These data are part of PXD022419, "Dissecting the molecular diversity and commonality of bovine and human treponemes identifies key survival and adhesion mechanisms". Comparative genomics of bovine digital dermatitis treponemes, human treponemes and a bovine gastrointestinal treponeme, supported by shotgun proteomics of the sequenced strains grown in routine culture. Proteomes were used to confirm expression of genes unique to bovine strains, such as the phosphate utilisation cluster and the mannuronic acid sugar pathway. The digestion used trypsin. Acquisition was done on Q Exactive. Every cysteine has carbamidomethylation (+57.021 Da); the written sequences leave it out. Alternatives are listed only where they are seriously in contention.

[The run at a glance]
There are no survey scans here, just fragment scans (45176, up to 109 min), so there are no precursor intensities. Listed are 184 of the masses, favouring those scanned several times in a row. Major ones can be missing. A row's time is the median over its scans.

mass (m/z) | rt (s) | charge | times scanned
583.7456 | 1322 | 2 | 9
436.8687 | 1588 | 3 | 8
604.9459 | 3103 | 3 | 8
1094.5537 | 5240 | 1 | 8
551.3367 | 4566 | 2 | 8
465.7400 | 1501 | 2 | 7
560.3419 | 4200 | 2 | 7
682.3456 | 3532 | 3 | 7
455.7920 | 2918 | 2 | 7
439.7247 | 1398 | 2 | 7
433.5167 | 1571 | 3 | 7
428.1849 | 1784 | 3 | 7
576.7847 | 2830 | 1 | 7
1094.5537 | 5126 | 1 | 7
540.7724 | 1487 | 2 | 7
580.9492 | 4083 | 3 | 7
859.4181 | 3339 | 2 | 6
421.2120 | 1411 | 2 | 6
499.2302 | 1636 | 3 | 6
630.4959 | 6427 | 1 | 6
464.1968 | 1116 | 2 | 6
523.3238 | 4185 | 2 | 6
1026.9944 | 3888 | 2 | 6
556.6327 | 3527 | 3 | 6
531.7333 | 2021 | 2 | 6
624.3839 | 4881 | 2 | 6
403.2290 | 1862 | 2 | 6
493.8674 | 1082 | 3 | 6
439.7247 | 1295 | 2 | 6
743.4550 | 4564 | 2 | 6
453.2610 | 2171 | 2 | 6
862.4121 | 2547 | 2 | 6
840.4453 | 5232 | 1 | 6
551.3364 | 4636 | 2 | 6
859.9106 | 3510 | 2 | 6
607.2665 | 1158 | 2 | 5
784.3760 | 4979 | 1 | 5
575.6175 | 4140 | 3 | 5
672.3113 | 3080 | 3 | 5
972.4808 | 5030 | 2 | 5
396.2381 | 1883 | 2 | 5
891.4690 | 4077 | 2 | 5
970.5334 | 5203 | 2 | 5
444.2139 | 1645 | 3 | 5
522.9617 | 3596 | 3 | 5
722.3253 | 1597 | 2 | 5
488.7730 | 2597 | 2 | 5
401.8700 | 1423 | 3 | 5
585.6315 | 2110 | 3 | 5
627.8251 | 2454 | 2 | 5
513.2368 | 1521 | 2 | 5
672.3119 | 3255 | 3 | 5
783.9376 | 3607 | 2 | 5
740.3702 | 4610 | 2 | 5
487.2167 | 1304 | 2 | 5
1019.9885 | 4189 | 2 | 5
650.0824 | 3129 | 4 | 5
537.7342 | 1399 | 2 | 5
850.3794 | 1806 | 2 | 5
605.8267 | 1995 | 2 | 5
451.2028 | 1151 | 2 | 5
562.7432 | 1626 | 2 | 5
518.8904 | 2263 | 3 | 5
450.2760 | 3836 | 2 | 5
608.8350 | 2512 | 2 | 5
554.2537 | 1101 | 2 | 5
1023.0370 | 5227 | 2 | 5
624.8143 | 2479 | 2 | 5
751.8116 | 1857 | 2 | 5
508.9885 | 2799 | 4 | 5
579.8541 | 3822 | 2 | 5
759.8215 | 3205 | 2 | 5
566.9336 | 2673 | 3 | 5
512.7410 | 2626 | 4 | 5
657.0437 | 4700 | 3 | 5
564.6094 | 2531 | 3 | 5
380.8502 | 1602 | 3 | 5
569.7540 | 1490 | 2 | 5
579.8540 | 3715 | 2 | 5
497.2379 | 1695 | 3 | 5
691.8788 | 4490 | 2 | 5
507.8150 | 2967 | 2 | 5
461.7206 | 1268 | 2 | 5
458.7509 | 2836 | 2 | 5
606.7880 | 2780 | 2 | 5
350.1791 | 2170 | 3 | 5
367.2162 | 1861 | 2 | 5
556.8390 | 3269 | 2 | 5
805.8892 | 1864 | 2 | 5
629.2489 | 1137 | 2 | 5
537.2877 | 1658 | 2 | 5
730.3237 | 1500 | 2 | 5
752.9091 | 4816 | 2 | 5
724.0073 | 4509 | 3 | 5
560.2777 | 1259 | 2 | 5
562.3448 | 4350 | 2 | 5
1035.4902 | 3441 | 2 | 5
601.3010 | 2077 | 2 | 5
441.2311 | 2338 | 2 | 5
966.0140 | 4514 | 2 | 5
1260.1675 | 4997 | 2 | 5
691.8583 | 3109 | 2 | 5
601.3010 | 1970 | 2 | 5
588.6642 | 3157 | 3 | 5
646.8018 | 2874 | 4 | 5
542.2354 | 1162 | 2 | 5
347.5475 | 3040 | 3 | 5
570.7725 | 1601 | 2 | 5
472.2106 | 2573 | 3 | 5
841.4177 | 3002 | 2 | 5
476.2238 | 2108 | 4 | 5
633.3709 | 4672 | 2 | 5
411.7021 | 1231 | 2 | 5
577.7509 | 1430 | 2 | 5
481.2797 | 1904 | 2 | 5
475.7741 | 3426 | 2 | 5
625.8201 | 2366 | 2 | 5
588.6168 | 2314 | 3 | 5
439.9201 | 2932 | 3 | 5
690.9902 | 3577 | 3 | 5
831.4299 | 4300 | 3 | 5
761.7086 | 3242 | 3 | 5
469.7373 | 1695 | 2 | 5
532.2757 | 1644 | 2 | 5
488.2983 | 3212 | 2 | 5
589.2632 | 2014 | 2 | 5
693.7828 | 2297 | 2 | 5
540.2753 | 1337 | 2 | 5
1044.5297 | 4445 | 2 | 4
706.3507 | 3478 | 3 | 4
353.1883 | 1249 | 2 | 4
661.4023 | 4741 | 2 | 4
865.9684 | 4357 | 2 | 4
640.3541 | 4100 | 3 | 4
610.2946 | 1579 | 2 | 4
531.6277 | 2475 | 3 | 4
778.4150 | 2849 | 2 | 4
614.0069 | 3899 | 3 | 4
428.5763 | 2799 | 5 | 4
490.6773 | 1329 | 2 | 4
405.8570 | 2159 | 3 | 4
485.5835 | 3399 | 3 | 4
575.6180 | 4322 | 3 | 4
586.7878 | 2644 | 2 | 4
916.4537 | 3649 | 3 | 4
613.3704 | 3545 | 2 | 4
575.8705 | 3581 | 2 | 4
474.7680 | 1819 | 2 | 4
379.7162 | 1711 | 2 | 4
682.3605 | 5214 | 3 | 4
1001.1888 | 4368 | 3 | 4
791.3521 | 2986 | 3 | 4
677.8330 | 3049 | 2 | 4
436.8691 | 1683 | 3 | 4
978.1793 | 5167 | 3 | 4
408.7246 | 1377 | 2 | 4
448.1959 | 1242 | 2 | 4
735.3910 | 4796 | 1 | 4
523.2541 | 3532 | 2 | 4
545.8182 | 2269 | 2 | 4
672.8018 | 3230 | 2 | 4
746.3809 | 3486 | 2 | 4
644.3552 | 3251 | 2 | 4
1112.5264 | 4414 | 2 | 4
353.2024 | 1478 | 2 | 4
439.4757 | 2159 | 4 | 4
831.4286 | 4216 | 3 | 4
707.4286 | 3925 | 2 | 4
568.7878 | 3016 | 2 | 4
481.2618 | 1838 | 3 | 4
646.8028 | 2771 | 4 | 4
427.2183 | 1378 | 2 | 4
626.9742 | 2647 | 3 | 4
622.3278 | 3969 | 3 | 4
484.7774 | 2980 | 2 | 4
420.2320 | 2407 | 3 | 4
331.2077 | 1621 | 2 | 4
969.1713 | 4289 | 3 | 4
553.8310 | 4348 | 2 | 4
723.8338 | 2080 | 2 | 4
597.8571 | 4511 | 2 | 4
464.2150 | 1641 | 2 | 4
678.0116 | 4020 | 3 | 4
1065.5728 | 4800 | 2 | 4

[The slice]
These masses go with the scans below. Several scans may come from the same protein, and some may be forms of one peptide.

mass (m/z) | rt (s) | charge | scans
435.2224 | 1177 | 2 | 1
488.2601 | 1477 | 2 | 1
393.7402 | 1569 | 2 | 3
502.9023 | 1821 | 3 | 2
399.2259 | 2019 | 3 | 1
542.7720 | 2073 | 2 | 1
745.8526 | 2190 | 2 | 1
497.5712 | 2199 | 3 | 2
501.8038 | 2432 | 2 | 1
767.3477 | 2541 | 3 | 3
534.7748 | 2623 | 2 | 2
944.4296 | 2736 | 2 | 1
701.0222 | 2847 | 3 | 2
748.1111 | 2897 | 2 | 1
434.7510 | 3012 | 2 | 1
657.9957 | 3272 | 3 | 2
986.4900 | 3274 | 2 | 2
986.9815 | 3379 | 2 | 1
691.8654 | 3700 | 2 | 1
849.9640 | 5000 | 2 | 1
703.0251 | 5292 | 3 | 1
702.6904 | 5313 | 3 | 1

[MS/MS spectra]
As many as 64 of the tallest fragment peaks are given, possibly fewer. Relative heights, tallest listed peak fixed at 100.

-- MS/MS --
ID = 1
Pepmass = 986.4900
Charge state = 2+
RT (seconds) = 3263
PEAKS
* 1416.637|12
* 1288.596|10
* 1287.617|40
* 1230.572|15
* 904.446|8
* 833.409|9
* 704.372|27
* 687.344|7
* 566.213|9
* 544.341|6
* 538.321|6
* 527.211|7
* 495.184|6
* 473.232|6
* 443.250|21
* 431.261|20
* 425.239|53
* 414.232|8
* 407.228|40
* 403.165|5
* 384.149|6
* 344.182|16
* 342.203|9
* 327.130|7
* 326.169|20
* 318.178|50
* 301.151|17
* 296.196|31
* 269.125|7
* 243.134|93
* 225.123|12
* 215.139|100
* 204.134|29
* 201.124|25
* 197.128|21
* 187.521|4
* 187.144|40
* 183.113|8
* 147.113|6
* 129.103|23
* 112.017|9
Possible sequences:
  ELVTLEGPNDAECIINGK [high, 99%]
From: 8-amino-7-ketopelargonate synthase (TPE_1885, S6A8S9, Treponema pedis)
Annotated peaks: {"y1-H2O": 129.10, "y1": 147.11, "int(VT-H2O)": 183.11, "int(VT)": 201.12, "y2": 204.13, "a2": 215.14, "b2-H2O": 225.12, "b2": 243.13, "int(GPN)": 269.13, "y3-NH3": 301.15, "y3": 318.18, "int(TLE-H2O)": 326.17, "int(PND)": 327.13, "b3": 342.20, "int(TLE)": 344.18, "int(GPND)": 384.15, "int(ECI)": 403.17, "y4-NH3": 414.23, "b4-H2O": 425.24, "y4": 431.26, "b4": 443.25, "int(PNDAE)": 527.21, "b5-H2O": 538.32, "y5": 544.34, "y6-NH3": 687.34, "y6": 704.37, "y7": 833.41, "y8": 904.45, "y11": 1230.57, "y12": 1287.62, "y13": 1416.64}

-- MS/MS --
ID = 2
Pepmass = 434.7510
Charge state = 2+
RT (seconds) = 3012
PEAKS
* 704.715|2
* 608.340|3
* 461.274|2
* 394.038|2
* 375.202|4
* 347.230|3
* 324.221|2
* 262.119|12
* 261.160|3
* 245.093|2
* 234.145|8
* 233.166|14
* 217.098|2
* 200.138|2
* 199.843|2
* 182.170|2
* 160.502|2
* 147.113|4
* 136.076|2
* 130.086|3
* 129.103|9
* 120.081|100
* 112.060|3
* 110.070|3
Possible sequences:
  FLFNLSK [fairly high, 90%]
From: Uncharacterized protein (TPE_2102, S6A4N2, Treponema pedis)
Annotated peaks: {"imm. F": 120.08, "y1-H2O": 129.10, "y1-NH3": 130.09, "y1": 147.11, "a2": 233.17, "y2": 234.15, "b2": 261.16, "int(FN)": 262.12, "y3": 347.23, "int(LFN)": 375.20, "y4": 461.27, "y5": 608.34}

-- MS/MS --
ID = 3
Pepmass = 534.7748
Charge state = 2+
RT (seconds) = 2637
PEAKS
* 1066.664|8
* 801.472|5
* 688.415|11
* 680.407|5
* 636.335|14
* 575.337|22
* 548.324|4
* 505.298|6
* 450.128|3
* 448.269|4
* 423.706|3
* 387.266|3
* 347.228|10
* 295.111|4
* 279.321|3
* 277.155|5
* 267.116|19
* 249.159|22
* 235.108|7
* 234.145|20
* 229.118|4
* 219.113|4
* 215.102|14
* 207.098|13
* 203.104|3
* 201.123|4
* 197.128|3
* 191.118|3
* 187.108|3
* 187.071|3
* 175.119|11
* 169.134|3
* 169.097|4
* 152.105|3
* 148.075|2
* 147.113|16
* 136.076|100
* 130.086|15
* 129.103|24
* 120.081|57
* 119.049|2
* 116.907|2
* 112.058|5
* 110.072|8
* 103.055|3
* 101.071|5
Possible sequences:
  VDFAMGTLSK [high, 99%]
From: 8-amino-7-ketopelargonate synthase (TPE_1885, S6A8S9, Treponema pedis)
Annotated peaks: {"imm. F": 120.08, "y1-H2O": 129.10, "y1-NH3": 130.09, "y1": 147.11, "a2": 187.11, "b2": 215.10, "y2": 234.15, "y3": 347.23, "y4": 448.27, "y5": 505.30, "y6": 636.34}

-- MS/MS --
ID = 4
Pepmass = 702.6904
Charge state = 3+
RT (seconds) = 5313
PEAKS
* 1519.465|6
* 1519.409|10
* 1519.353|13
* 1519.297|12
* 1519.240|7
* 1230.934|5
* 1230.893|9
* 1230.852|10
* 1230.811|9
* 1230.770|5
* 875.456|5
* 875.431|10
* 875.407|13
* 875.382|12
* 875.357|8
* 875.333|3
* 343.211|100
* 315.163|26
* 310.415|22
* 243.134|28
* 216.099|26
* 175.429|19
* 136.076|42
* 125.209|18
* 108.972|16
Possible sequences:
  TNVIEVALDYLSCGIDPAR [low, 60%]
From: Tryptophan--tRNA ligase (TPE_2235, S6A8Z9, Treponema pedis), if the peptide is right
Annotated peaks: {"imm. Y": 136.08, "b2": 216.10, "int(IE)": 243.13, "b3": 315.16, "y3": 343.21, "y8": 875.41}

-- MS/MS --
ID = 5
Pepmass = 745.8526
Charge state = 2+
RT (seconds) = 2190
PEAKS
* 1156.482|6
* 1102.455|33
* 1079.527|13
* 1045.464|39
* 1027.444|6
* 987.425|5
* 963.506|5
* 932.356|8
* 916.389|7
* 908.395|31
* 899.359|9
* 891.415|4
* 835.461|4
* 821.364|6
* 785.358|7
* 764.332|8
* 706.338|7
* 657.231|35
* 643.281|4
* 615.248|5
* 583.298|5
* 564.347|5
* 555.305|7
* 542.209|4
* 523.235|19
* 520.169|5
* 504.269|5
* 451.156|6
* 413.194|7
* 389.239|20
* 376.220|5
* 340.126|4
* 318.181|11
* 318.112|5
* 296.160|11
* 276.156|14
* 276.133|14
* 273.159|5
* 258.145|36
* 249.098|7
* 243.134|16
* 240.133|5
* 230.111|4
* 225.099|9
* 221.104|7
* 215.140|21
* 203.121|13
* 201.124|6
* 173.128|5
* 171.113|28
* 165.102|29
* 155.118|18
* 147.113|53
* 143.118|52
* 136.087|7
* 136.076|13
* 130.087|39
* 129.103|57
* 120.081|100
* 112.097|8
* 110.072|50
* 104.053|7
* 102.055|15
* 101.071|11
Possible sequences:
  AVFQHSDMADLEK [high, 99%]
From: 8-amino-7-ketopelargonate synthase (TPE_1885, S6A8S9, Treponema pedis)
Annotated peaks: {"imm. Q": 101.07, "imm. E": 102.06, "imm. M": 104.05, "imm. H": 110.07, "imm. F": 120.08, "y1-H2O": 129.10, "y1-NH3": 130.09, "a2": 143.12, "y1": 147.11, "b2": 171.11, "int(LE-CO)": 215.14, "int(HS)": 225.10, "int(LE)": 243.13, "y2-H2O": 258.15, "int(FQ)": 276.13, "y2": 276.16, "int(DMA)": 318.11, "b3": 318.18, "int(HSD)": 340.13, "y3": 389.24, "int(FQH)": 413.19, "y4": 504.27, "y9^2": 523.24, "a5": 555.31, "b5": 583.30, "y6": 706.34, "b7": 785.36, "y7": 821.36, "b8-NH3": 899.36, "y8": 908.40, "b8": 916.39, "b9": 987.43, "y9-H2O": 1027.44, "y9": 1045.46, "b10": 1102.46, "y10-NH3": 1156.48}

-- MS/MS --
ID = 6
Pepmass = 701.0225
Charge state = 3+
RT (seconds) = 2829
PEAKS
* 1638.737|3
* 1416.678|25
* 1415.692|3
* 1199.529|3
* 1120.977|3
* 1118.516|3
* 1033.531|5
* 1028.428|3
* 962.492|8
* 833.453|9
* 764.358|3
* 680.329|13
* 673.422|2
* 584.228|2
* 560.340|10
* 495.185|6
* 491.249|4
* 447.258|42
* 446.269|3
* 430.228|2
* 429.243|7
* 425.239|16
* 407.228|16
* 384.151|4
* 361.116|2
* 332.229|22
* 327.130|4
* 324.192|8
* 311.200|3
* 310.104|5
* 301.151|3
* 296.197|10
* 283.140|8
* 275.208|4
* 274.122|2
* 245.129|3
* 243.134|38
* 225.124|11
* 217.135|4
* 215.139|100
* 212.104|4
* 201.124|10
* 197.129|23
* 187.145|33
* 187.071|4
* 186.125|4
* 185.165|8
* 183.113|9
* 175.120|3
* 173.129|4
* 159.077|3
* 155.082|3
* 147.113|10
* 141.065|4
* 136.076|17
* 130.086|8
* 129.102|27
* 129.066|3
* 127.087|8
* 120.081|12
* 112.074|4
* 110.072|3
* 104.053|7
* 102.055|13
Relative to scan 1, this peptide measures about 129.08 Da heavier. Shared peaks include scan 1's b2 and y1. Moved by the same mass: scan 1's y3 to 447.26 (y4 here), y4 to 560.34 (y5 here), y5 to 673.42 (y6 here), y6 to 833.45 (y7 here), y7 to 962.49 (y8 here).
Possible sequences:
  ELVTLEGPNDAECIIN[Deamidated]GKK [high, 98%]
From: 8-amino-7-ketopelargonate synthase (TPE_1885, S6A8S9, Treponema pedis)
Annotated peaks: {"a1": 102.06, "int(GP-CO)": 127.09, "y1-H2O": 129.10, "y1-NH3": 130.09, "y1": 147.11, "int(GP)": 155.08, "int(EG-CO)": 159.08, "int(VT-CO)": 173.13, "int(VT-H2O)": 183.11, "int(GK)": 186.13, "int(EG)": 187.07, "int(VT)": 201.12, "int(PN)": 212.10, "a2": 215.14, "b2-H2O": 225.12, "b2": 243.13, "int(CI)": 274.12, "y2": 275.21, "int(N[Deamidated]GK)": 301.15, "b3-H2O": 324.19, "int(PND)": 327.13, "y3": 332.23, "int(AEC)": 361.12, "int(GPND)": 384.15, "b4-H2O": 425.24, "y4-H2O": 429.24, "y4-NH3": 430.23, "y4": 447.26, "y5": 560.34, "y6": 673.42, "y12^2": 680.33, "y14-H2O^2": 764.36, "y7": 833.45, "y8": 962.49, "y9": 1033.53, "y13": 1416.68}

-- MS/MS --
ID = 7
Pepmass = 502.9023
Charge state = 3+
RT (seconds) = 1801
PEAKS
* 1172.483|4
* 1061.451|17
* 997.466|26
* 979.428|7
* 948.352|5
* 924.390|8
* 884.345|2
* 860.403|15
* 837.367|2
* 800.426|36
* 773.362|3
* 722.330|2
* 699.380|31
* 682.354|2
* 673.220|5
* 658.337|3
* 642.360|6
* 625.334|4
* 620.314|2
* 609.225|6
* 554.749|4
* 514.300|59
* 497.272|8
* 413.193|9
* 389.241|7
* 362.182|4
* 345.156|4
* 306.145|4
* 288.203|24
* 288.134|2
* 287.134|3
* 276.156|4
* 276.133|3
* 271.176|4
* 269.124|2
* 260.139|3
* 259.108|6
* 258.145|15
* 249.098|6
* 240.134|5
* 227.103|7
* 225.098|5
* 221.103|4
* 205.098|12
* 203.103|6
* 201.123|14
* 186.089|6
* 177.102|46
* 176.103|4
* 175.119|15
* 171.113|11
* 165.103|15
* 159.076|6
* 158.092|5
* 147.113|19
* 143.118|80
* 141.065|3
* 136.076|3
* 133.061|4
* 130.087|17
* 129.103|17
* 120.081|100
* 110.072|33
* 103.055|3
Against scan 5, this peptide measures about 15.99 Da heavier. The peaks in common include that scan's b2, y1, y2 and y3. Shifted by that mass: that scan's y7 to 837.37, y8 to 924.39, y9 to 1061.45.
Possible sequences:
  AVFQHSDM[Oxidation]ADLEK [high, 99%]
From: 8-amino-7-ketopelargonate synthase (TPE_1885, S6A8S9, Treponema pedis)
Annotated peaks: {"imm. H": 110.07, "imm. F": 120.08, "y1-H2O": 129.10, "y1-NH3": 130.09, "a2": 143.12, "y1": 147.11, "b2": 171.11, "y2-H2O": 258.15, "y2": 276.16, "y3": 389.24, "int(FQH)": 413.19, "y6-CH4SO": 658.34, "y7": 837.37, "y8-CH4SO": 860.40, "y8": 924.39, "y9-CH4SO": 997.47, "y9": 1061.45, "y10-NH3": 1172.48}
Looks chimeric with: GFTGQPEIR/2 at m/z 502.76, with y1 175.12, b2 205.10, y2 288.20, b3 306.15, y4 514.30, y5 642.36, y6 699.38, y7 800.43

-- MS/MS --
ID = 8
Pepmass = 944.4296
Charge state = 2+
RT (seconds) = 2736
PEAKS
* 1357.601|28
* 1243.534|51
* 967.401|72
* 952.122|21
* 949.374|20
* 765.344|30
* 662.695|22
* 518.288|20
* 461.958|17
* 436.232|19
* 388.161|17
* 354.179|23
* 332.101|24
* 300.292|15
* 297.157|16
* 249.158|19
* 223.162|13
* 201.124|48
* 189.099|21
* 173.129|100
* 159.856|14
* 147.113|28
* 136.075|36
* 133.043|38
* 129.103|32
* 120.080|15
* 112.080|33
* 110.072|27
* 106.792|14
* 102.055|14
Possible sequences:
  SLGNCIYISDSCEEIK [fairly high, 90%]
From: Tryptophan--tRNA ligase (TPE_2235, S6A8Z9, Treponema pedis)
Annotated peaks: {"imm. E": 102.06, "y1-H2O": 129.10, "imm. C(cam)": 133.04, "imm. Y": 136.08, "y1": 147.11, "a2": 173.13, "b2": 201.12, "int(GNC)": 332.10, "b4-H2O": 354.18, "y4": 518.29, "y6": 765.34, "y8": 967.40, "y10": 1243.53}

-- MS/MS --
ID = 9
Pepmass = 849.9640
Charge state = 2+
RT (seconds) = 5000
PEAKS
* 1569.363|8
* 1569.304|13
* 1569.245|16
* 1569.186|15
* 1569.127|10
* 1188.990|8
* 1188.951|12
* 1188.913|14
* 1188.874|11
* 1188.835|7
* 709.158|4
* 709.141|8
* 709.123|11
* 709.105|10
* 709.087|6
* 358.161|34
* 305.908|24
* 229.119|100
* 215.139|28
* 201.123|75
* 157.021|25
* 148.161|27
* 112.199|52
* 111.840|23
Possible sequences: unassigned

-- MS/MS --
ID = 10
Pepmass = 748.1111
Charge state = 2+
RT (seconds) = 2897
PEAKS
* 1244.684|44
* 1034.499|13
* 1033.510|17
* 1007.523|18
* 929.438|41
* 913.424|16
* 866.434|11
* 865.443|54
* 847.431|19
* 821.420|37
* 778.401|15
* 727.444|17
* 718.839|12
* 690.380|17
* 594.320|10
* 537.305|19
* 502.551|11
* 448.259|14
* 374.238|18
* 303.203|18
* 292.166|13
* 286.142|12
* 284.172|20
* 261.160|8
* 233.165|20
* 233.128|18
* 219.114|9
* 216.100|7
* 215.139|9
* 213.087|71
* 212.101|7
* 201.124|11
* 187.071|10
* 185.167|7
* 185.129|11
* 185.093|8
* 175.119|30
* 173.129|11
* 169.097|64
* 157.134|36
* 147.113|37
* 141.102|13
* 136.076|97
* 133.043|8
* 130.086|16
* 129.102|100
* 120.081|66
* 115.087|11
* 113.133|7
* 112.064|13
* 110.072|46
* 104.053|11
Possible sequences: none found

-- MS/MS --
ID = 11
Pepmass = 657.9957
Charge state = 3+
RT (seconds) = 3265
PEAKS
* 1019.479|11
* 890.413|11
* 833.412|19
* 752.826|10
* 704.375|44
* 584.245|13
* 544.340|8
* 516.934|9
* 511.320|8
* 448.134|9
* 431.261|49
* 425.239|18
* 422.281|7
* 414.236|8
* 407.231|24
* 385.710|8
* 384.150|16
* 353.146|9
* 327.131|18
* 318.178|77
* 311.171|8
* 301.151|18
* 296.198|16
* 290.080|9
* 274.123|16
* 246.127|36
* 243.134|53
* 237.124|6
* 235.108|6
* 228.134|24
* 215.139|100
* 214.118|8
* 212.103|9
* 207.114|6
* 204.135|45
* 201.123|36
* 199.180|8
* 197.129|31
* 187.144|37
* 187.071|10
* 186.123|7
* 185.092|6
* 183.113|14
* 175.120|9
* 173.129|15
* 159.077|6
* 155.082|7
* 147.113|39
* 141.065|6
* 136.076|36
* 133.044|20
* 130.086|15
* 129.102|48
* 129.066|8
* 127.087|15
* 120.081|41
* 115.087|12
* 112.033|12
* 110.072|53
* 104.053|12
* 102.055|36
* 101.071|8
Same neutral mass as scan 1, at another charge and at about the same time. Shared peaks include scan 1's b2, y1, y2, y3, y4, y5, y6 and y7.
Possible sequences:
  ELVTLEGPNDAECIINGK [high, 99%]
From: 8-amino-7-ketopelargonate synthase (TPE_1885, S6A8S9, Treponema pedis)
Annotated peaks: {"a1": 102.06, "int(GP-CO)": 127.09, "y1-H2O": 129.10, "y1-NH3": 130.09, "imm. C(cam)": 133.04, "y1": 147.11, "int(GP)": 155.08, "int(EG-CO)": 159.08, "int(VT-CO)": 173.13, "int(VT-H2O)": 183.11, "y2-H2O": 186.12, "int(EG)": 187.07, "int(VT)": 201.12, "y2": 204.14, "int(PN)": 212.10, "a2": 215.14, "int(IN)": 228.13, "b2": 243.13, "int(CI-CO)": 246.13, "int(CI)": 274.12, "int(EC)": 290.08, "y3-NH3": 301.15, "y3": 318.18, "int(PND)": 327.13, "int(GPND)": 384.15, "y4-NH3": 414.24, "b4-H2O": 425.24, "y4": 431.26, "y5": 544.34, "y6": 704.38, "y7": 833.41, "y9": 1019.48}

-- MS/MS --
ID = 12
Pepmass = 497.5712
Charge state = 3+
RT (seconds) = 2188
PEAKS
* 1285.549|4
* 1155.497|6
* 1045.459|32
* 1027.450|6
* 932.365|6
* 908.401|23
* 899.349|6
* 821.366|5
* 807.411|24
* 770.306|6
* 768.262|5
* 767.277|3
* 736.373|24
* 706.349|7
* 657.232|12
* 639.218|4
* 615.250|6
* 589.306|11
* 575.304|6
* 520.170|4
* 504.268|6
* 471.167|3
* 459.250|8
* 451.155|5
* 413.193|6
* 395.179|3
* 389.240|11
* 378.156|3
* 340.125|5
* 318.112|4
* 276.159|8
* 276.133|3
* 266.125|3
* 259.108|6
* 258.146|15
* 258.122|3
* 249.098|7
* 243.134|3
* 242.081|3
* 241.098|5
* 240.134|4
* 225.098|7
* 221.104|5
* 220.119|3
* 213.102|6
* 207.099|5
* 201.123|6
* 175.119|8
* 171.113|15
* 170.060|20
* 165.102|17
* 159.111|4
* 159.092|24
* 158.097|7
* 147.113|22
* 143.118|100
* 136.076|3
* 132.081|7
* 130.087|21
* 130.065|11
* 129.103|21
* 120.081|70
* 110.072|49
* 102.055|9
Same neutral mass as scan 5, at another charge and at about the same time. The peaks in common include that scan's y1, y2, y3, y4, y6, y7, y8 and y9.
Possible sequences:
  AVFQHSDMADLEK [high, 99%]
From: 8-amino-7-ketopelargonate synthase (TPE_1885, S6A8S9, Treponema pedis)
Annotated peaks: {"imm. E": 102.06, "imm. H": 110.07, "imm. F": 120.08, "y1-H2O": 129.10, "y1-NH3": 130.09, "a2": 143.12, "y1": 147.11, "b2": 171.11, "int(HS)": 225.10, "int(LE)": 243.13, "y2-H2O": 258.15, "int(QH)": 266.13, "int(FQ)": 276.13, "y2": 276.16, "int(DMA)": 318.11, "int(HSD)": 340.13, "y3": 389.24, "int(FQH)": 413.19, "int(HSDM)": 471.17, "y4": 504.27, "y5": 575.30, "y6": 706.35, "y7": 821.37, "y8": 908.40, "y9-H2O": 1027.45, "y9": 1045.46, "y10-H2O": 1155.50}

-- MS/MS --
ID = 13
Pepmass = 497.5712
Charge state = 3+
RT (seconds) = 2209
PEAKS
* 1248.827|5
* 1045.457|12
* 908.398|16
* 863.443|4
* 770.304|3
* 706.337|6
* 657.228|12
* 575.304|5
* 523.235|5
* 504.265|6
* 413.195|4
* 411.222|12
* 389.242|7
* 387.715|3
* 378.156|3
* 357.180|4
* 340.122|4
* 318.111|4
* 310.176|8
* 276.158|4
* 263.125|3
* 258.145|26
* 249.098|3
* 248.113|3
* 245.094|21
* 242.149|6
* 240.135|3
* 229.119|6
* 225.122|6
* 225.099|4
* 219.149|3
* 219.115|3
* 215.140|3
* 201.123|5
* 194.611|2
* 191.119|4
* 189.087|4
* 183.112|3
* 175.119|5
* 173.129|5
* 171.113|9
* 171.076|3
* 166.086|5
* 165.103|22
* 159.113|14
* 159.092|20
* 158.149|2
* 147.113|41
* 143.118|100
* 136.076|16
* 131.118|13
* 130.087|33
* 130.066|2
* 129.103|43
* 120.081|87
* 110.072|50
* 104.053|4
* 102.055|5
Same precursor as scan 12 and at about the same time. Recurring here: that scan's y1, y2, y3, y4, y5, y6, y8 and y9.
Possible sequences:
  AVFQHSDMADLEK [high, 99%]
From: 8-amino-7-ketopelargonate synthase (TPE_1885, S6A8S9, Treponema pedis)
Annotated peaks: {"imm. E": 102.06, "imm. M": 104.05, "imm. H": 110.07, "imm. F": 120.08, "y1-H2O": 129.10, "y2-NH3^2": 130.07, "y1-NH3": 130.09, "a2": 143.12, "y1": 147.11, "b2": 171.11, "int(DL-CO)": 201.12, "int(HS)": 225.10, "int(DL)": 229.12, "y2-H2O": 258.15, "y2": 276.16, "int(DMA)": 318.11, "int(HSD)": 340.12, "y3": 389.24, "int(FQH)": 413.20, "y4": 504.27, "y9^2": 523.24, "y5": 575.30, "y6": 706.34, "y8": 908.40, "y9": 1045.46}

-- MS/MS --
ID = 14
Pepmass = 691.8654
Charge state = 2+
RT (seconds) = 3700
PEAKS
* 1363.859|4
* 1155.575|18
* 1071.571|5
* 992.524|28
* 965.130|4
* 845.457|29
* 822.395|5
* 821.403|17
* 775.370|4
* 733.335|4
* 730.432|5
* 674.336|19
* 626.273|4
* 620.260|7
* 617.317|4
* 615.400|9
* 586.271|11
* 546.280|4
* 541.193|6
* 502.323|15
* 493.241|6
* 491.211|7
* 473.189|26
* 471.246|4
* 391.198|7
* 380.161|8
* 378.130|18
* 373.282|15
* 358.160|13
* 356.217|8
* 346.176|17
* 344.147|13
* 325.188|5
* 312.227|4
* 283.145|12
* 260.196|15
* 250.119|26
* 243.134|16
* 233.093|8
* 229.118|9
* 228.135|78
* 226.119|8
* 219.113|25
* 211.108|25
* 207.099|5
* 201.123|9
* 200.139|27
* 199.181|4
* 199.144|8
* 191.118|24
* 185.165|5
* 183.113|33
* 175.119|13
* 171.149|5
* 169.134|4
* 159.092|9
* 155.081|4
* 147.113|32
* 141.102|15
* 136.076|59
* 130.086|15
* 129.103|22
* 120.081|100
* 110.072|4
Possible sequences:
  INYFDDIELIK [high, 99%]
From: Tryptophan--tRNA ligase (TPE_2235, S6A8Z9, Treponema pedis)
Annotated peaks: {"imm. F": 120.08, "y1-H2O": 129.10, "y1-NH3": 130.09, "imm. Y": 136.08, "y1": 147.11, "a2": 200.14, "int(DI-CO)": 201.12, "b2-NH3": 211.11, "b2": 228.14, "int(DI)": 229.12, "int(IE)": 243.13, "y2": 260.20, "int(DDI)": 344.15, "int(IEL)": 356.22, "int(DIE)": 358.16, "y3": 373.28, "int(FDD)": 378.13, "b3": 391.20, "int(DIEL)": 471.25, "int(DDIE)": 473.19, "int(FDDI)": 491.21, "y4": 502.32, "int(YFDD)": 541.19, "y5": 615.40, "y6": 730.43, "y7": 845.46, "y8": 992.52, "y9": 1155.58}

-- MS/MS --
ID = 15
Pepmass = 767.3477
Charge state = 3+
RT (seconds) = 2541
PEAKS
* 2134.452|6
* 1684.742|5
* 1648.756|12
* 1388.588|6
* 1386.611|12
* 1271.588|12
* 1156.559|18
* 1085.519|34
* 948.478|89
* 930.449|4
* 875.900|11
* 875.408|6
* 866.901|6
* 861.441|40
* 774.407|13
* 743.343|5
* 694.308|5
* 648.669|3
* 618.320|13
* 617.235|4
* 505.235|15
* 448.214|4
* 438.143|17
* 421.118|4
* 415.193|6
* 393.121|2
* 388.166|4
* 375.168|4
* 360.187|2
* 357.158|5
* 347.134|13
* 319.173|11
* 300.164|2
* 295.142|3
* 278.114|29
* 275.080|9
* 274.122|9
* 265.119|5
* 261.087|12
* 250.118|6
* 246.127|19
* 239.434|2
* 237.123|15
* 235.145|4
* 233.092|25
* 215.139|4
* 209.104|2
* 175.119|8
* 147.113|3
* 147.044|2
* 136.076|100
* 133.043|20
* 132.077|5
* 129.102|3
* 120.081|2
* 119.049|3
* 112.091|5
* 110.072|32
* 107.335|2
Possible sequences:
  YNCLTYVDDAHSSGVLGESGR [high, 99%]
From: 8-amino-7-ketopelargonate synthase (TPE_1885, S6A8S9, Treponema pedis)
Annotated peaks: {"imm. H": 110.07, "imm. C(cam)": 133.04, "imm. Y": 136.08, "y1": 175.12, "int(AH)": 209.10, "int(LT)": 215.14, "int(TY-CO)": 237.12, "int(CL-CO)": 246.13, "a2": 250.12, "b2-NH3": 261.09, "int(TY)": 265.12, "int(CL)": 274.12, "int(NC)": 275.08, "b2": 278.11, "y3": 319.17, "int(CLT-H2O)": 357.16, "int(CLT)": 375.17, "int(NCL)": 388.17, "b3-NH3": 421.12, "b3": 438.14, "y4": 448.21, "y5": 505.24, "y6": 618.32, "y15^2": 743.34, "y8": 774.41, "y9": 861.44, "y17-NH3^2": 866.90, "y17^2": 875.41, "y10-H2O": 930.45, "y10": 948.48, "y11": 1085.52, "y12": 1156.56, "y13": 1271.59, "y14": 1386.61, "y16": 1648.76}

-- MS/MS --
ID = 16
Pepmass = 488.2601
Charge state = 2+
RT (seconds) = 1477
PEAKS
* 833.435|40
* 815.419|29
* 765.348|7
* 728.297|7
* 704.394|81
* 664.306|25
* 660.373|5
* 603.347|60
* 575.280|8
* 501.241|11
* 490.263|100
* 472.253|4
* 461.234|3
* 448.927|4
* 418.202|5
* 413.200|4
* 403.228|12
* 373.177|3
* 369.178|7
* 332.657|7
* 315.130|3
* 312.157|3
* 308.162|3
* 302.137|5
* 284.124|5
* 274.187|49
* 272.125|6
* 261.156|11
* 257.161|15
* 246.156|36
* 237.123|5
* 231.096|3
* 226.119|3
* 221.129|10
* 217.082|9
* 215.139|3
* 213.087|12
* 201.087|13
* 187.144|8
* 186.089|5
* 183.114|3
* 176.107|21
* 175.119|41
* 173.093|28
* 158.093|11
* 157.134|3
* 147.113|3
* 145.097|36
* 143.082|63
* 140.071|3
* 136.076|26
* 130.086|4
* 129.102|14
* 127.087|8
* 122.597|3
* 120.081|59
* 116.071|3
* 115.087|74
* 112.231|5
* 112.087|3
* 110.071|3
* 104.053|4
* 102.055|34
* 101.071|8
Possible sequences:
  AAETLSEVR [high, 99%]
From: Tryptophan--tRNA ligase (TPE_2235, S6A8Z9, Treponema pedis)
Annotated peaks: {"imm. E": 102.06, "imm. R-NH3": 112.09, "a2": 115.09, "b2": 143.08, "y1-NH3": 158.09, "int(AE-CO)": 173.09, "y1": 175.12, "int(TL-CO)": 187.14, "int(AE)": 201.09, "int(ET-H2O)": 213.09, "int(TL)": 215.14, "int(SE)": 217.08, "int(ET)": 231.10, "y4-NH3^2": 237.12, "y2-NH3": 257.16, "b3": 272.13, "y2": 274.19, "int(AET-H2O)": 284.12, "int(AET)": 302.14, "b4": 373.18, "y3": 403.23, "y4-H2O": 472.25, "y4": 490.26, "y5": 603.35, "y6": 704.39, "y7": 833.44}

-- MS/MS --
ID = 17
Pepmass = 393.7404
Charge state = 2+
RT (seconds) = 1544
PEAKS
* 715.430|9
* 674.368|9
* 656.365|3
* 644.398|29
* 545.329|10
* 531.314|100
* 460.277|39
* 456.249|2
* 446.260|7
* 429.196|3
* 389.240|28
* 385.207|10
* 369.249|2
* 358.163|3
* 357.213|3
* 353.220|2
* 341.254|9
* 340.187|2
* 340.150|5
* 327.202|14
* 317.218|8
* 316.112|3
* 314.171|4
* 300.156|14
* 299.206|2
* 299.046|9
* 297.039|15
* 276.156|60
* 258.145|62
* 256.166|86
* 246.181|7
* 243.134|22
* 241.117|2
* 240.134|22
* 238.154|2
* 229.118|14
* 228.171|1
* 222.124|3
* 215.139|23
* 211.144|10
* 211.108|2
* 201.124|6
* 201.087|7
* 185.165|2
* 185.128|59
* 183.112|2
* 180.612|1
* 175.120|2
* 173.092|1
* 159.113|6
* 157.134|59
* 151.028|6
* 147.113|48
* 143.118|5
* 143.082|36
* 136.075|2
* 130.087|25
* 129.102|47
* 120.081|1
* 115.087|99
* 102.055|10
Possible sequences:
  AAIAAIEK [high, 99%]
From: 8-amino-7-ketopelargonate synthase (TPE_1885, S6A8S9, Treponema pedis)
Annotated peaks: {"imm. E": 102.06, "a2": 115.09, "y1-H2O": 129.10, "y1-NH3": 130.09, "b2": 143.08, "y1": 147.11, "int(AI-CO)": 157.13, "int(AI)": 185.13, "int(IE-CO)": 215.14, "a3": 228.17, "b3-H2O": 238.15, "int(IE)": 243.13, "b3": 256.17, "y2-H2O": 258.15, "y2": 276.16, "a4": 299.21, "int(AIE)": 314.17, "b4": 327.20, "int(IAAI)": 369.25, "int(AAIE)": 385.21, "y3": 389.24, "y4": 460.28, "y5": 531.31, "y6": 644.40, "y7": 715.43}

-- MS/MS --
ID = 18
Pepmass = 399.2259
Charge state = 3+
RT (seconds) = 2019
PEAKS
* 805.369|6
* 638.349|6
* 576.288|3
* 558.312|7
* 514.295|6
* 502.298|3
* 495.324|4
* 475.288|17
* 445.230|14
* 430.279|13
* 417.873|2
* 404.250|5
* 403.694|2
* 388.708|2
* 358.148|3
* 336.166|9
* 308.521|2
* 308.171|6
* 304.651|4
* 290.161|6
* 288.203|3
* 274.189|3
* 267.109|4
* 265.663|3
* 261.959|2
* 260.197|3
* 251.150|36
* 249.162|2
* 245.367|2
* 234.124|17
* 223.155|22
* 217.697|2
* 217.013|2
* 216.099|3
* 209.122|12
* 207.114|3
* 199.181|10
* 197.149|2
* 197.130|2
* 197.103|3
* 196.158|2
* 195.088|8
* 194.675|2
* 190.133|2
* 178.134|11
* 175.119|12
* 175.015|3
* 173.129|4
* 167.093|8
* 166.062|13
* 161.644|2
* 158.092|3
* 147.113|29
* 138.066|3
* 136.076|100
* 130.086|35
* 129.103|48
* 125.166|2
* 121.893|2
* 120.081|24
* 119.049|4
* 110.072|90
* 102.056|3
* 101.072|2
Possible sequences:
  LHIGHYAGSLK [high, 99%]
From: Tryptophan--tRNA ligase (TPE_2235, S6A8Z9, Treponema pedis)
Annotated peaks: {"imm. H": 110.07, "y1-H2O": 129.10, "y1-NH3": 130.09, "imm. Y": 136.08, "y1": 147.11, "int(GH-CO)": 167.09, "int(GH)": 195.09, "int(AGS)": 216.10, "a2": 223.16, "b2": 251.15, "y2": 260.20, "int(HIG)": 308.17, "int(GHY)": 358.15, "y4": 404.25, "int(HIGH)": 445.23, "y5": 475.29, "b5": 558.31, "y6": 638.35}

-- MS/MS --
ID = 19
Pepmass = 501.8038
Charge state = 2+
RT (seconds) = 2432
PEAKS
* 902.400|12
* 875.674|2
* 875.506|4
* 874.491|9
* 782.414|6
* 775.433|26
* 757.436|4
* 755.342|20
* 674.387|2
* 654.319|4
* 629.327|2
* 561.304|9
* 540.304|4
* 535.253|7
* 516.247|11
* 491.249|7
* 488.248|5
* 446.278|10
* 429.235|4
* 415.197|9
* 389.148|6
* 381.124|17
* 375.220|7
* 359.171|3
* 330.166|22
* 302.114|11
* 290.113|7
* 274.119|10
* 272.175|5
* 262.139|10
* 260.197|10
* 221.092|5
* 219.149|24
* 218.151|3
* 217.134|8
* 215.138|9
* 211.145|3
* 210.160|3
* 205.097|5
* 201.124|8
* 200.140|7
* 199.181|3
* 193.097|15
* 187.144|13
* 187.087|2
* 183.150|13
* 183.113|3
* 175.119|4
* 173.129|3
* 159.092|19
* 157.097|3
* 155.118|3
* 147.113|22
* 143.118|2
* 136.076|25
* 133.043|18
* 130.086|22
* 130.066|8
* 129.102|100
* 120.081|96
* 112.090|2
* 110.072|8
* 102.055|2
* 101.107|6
Possible sequences:
  KVTIDWLK [high, 99%]
From: 8-amino-7-ketopelargonate synthase (TPE_1885, S6A8S9, Treponema pedis)
Annotated peaks: {"a1": 101.11, "y1-H2O": 129.10, "y1-NH3": 130.09, "y1": 147.11, "imm. W": 159.09, "b2-H2O": 210.16, "b2-NH3": 211.15, "y2": 260.20, "int(TID)": 330.17, "int(IDW)": 415.20, "int(VTID)": 429.24, "y3": 446.28, "int(TIDW)": 516.25, "b5-NH3": 540.30, "y4": 561.30, "y5": 674.39, "y6": 775.43}

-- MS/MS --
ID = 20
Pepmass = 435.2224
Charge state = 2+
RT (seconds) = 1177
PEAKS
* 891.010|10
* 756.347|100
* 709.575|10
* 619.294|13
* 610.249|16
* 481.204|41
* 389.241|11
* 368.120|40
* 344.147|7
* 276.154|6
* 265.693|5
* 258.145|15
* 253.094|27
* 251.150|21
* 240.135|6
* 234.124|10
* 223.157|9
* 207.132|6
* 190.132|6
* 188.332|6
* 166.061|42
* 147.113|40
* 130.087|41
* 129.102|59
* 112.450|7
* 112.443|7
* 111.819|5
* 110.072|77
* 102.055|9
Possible sequences:
  IHDDLEK [high, 99%]
From: 8-amino-7-ketopelargonate synthase (TPE_1885, S6A8S9, Treponema pedis)
Annotated peaks: {"imm. E": 102.06, "imm. H": 110.07, "y1-H2O": 129.10, "y1-NH3": 130.09, "y1": 147.11, "a2": 223.16, "b2": 251.15, "int(HD)": 253.09, "y2-H2O": 258.15, "y2": 276.15, "int(DDL)": 344.15, "int(HDD)": 368.12, "y3": 389.24, "b4": 481.20, "y5": 619.29, "y6": 756.35}

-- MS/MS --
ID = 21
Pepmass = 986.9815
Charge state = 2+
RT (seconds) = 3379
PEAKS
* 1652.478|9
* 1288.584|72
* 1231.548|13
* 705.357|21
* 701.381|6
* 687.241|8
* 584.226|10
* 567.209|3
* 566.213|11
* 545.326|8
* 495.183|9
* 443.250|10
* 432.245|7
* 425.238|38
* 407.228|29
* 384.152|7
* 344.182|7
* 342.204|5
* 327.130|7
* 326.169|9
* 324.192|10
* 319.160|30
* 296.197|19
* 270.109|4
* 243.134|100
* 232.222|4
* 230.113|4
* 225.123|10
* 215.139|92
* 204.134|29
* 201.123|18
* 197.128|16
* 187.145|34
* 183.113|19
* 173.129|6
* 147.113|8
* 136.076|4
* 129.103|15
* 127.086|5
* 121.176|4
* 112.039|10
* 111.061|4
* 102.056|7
Against scan 1, this peptide measures about 0.98 Da heavier. Shared peaks include that scan's b2, b3, b4, y1 and y2. Shifted by that mass: that scan's y3 to 319.16, y4 to 432.25, y5 to 545.33, y6 to 705.36, y12 to 1288.58.
Possible sequences:
  ELVTLEGPNDAECIIN[Deamidated]GK [high, 99%]
From: 8-amino-7-ketopelargonate synthase (TPE_1885, S6A8S9, Treponema pedis)
Annotated peaks: {"a1": 102.06, "y1-H2O": 129.10, "y1": 147.11, "int(VT-CO)": 173.13, "int(VT-H2O)": 183.11, "int(VT)": 201.12, "y2": 204.13, "a2": 215.14, "b2-H2O": 225.12, "b2": 243.13, "y3": 319.16, "b3-H2O": 324.19, "int(TLE-H2O)": 326.17, "int(PND)": 327.13, "b3": 342.20, "int(TLE)": 344.18, "int(GPND)": 384.15, "b4-H2O": 425.24, "y4": 432.25, "b4": 443.25, "y5": 545.33, "int(PNDAEC)": 687.24, "y6": 705.36, "y12": 1288.58}

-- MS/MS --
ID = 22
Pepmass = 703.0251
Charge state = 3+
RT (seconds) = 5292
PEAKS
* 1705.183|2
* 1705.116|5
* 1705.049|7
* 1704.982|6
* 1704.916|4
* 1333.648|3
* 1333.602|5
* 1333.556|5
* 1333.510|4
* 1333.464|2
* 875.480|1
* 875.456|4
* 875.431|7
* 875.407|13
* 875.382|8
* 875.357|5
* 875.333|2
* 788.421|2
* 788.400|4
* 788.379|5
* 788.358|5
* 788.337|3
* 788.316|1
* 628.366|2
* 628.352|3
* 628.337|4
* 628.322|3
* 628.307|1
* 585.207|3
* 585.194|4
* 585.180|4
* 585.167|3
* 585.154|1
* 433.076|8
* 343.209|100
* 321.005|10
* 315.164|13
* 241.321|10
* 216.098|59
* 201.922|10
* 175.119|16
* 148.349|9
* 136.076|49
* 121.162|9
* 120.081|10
Possible sequences:
  TNVIEVALDYLSCGIDPAR via the M+1 peak [fairly high, 90%]
From: Tryptophan--tRNA ligase (TPE_2235, S6A8Z9, Treponema pedis)
Annotated peaks: {"imm. Y": 136.08, "y1": 175.12, "b2": 216.10, "b3": 315.16, "y3": 343.21, "y6": 628.34, "y7": 788.38, "y8": 875.41}

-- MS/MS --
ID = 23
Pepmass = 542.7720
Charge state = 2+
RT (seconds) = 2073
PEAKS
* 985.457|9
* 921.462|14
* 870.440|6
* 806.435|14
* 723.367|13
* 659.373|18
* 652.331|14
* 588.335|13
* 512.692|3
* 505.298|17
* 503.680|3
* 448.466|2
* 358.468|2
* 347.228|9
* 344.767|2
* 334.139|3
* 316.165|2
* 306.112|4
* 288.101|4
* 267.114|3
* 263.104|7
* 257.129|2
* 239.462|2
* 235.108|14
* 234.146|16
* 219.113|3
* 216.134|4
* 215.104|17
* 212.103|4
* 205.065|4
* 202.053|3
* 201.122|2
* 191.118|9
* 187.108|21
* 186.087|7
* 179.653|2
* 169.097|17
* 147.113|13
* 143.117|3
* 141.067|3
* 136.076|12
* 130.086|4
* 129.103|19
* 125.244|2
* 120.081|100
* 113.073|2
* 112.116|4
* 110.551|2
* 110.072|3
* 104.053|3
Compared with scan 3, the neutral mass is about 15.99 Da heavier. The peaks in common include scan 3's b2, y1, y2, y3 and y5. Moved by the same mass: that scan's y6 to 652.33.
Possible sequences:
  VDFAM[Oxidation]GTLSK [high, 99%]
From: 8-amino-7-ketopelargonate synthase (TPE_1885, S6A8S9, Treponema pedis)
Annotated peaks: {"imm. M": 104.05, "imm. F": 120.08, "y1-H2O": 129.10, "y1-NH3": 130.09, "y1": 147.11, "a2": 187.11, "int(FA-CO)": 191.12, "int(LS)": 201.12, "int(M[Oxidation]G)": 205.07, "b2": 215.10, "y2-H2O": 216.13, "int(FA)": 219.11, "y2": 234.15, "int(DF-CO)": 235.11, "int(DF)": 263.10, "int(M[Oxidation]GT-H2O)": 288.10, "int(M[Oxidation]GT)": 306.11, "int(DFA)": 334.14, "y3": 347.23, "y5": 505.30, "y6-CH4SO": 588.34, "y6": 652.33, "y7-CH4SO": 659.37, "y7": 723.37, "y8-CH4SO": 806.44, "y8": 870.44, "y9-CH4SO": 921.46, "y9": 985.46}

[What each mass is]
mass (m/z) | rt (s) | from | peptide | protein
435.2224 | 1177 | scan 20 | IHDDLEK | 8-amino-7-ketopelargonate synthase (S6A8S9)
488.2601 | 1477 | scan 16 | AAETLSEVR | Tryptophan--tRNA ligase (S6A8Z9)
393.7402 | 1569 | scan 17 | AAIAAIEK | 8-amino-7-ketopelargonate synthase (S6A8S9)
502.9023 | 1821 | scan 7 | AVFQHSDM[Oxidation]ADLEK | 8-amino-7-ketopelargonate synthase (S6A8S9)
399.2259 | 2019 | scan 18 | LHIGHYAGSLK | Tryptophan--tRNA ligase (S6A8Z9)
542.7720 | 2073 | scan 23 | VDFAM[Oxidation]GTLSK | 8-amino-7-ketopelargonate synthase (S6A8S9)
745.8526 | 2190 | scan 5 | AVFQHSDMADLEK | 8-amino-7-ketopelargonate synthase (S6A8S9)
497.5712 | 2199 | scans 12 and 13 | AVFQHSDMADLEK | 8-amino-7-ketopelargonate synthase (S6A8S9)
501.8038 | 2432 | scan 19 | KVTIDWLK | 8-amino-7-ketopelargonate synthase (S6A8S9)
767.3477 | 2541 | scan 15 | YNCLTYVDDAHSSGVLGESGR | 8-amino-7-ketopelargonate synthase (S6A8S9)
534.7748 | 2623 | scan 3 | VDFAMGTLSK | 8-amino-7-ketopelargonate synthase (S6A8S9)
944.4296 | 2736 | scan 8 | SLGNCIYISDSCEEIK | Tryptophan--tRNA ligase (S6A8Z9)
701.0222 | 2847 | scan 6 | ELVTLEGPNDAECIIN[Deamidated]GKK | 8-amino-7-ketopelargonate synthase (S6A8S9)
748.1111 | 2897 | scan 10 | unassigned | -
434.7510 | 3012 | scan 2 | FLFNLSK | Uncharacterized protein (S6A4N2)
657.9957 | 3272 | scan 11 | ELVTLEGPNDAECIINGK | 8-amino-7-ketopelargonate synthase (S6A8S9)
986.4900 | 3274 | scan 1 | ELVTLEGPNDAECIINGK | 8-amino-7-ketopelargonate synthase (S6A8S9)
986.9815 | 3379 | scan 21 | ELVTLEGPNDAECIIN[Deamidated]GK | 8-amino-7-ketopelargonate synthase (S6A8S9)
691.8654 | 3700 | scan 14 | INYFDDIELIK | Tryptophan--tRNA ligase (S6A8Z9)
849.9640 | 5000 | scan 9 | unassigned | -
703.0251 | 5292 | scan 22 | TNVIEVALDYLSCGIDPAR via the M+1 peak | Tryptophan--tRNA ligase (S6A8Z9)
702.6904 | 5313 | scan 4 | TNVIEVALDYLSCGIDPAR (uncertain) | Tryptophan--tRNA ligase (S6A8Z9), if the peptide is right

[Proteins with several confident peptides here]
- Scans 1, 3, 5, 6, 7, 11, 12, 13, 15, 17, 19, 20, 21 and 23: 8 peptides of 8-amino-7-ketopelargonate synthase (TPE_1885, S6A8S9, Treponema pedis). These scans cover residues 19-37, 58-65, 82-88, 145-157, 196-216, 228-237 and 250-257 of its 389 residues.
- Scans 8, 14, 16, 18 and 22: 5 peptides of Tryptophan--tRNA ligase (TPE_2235, S6A8Z9, Treponema pedis). These scans cover residues 20-30, 66-84, 210-225, 335-343 and 348-358 of its 363 residues. Scan 4 may belong here too.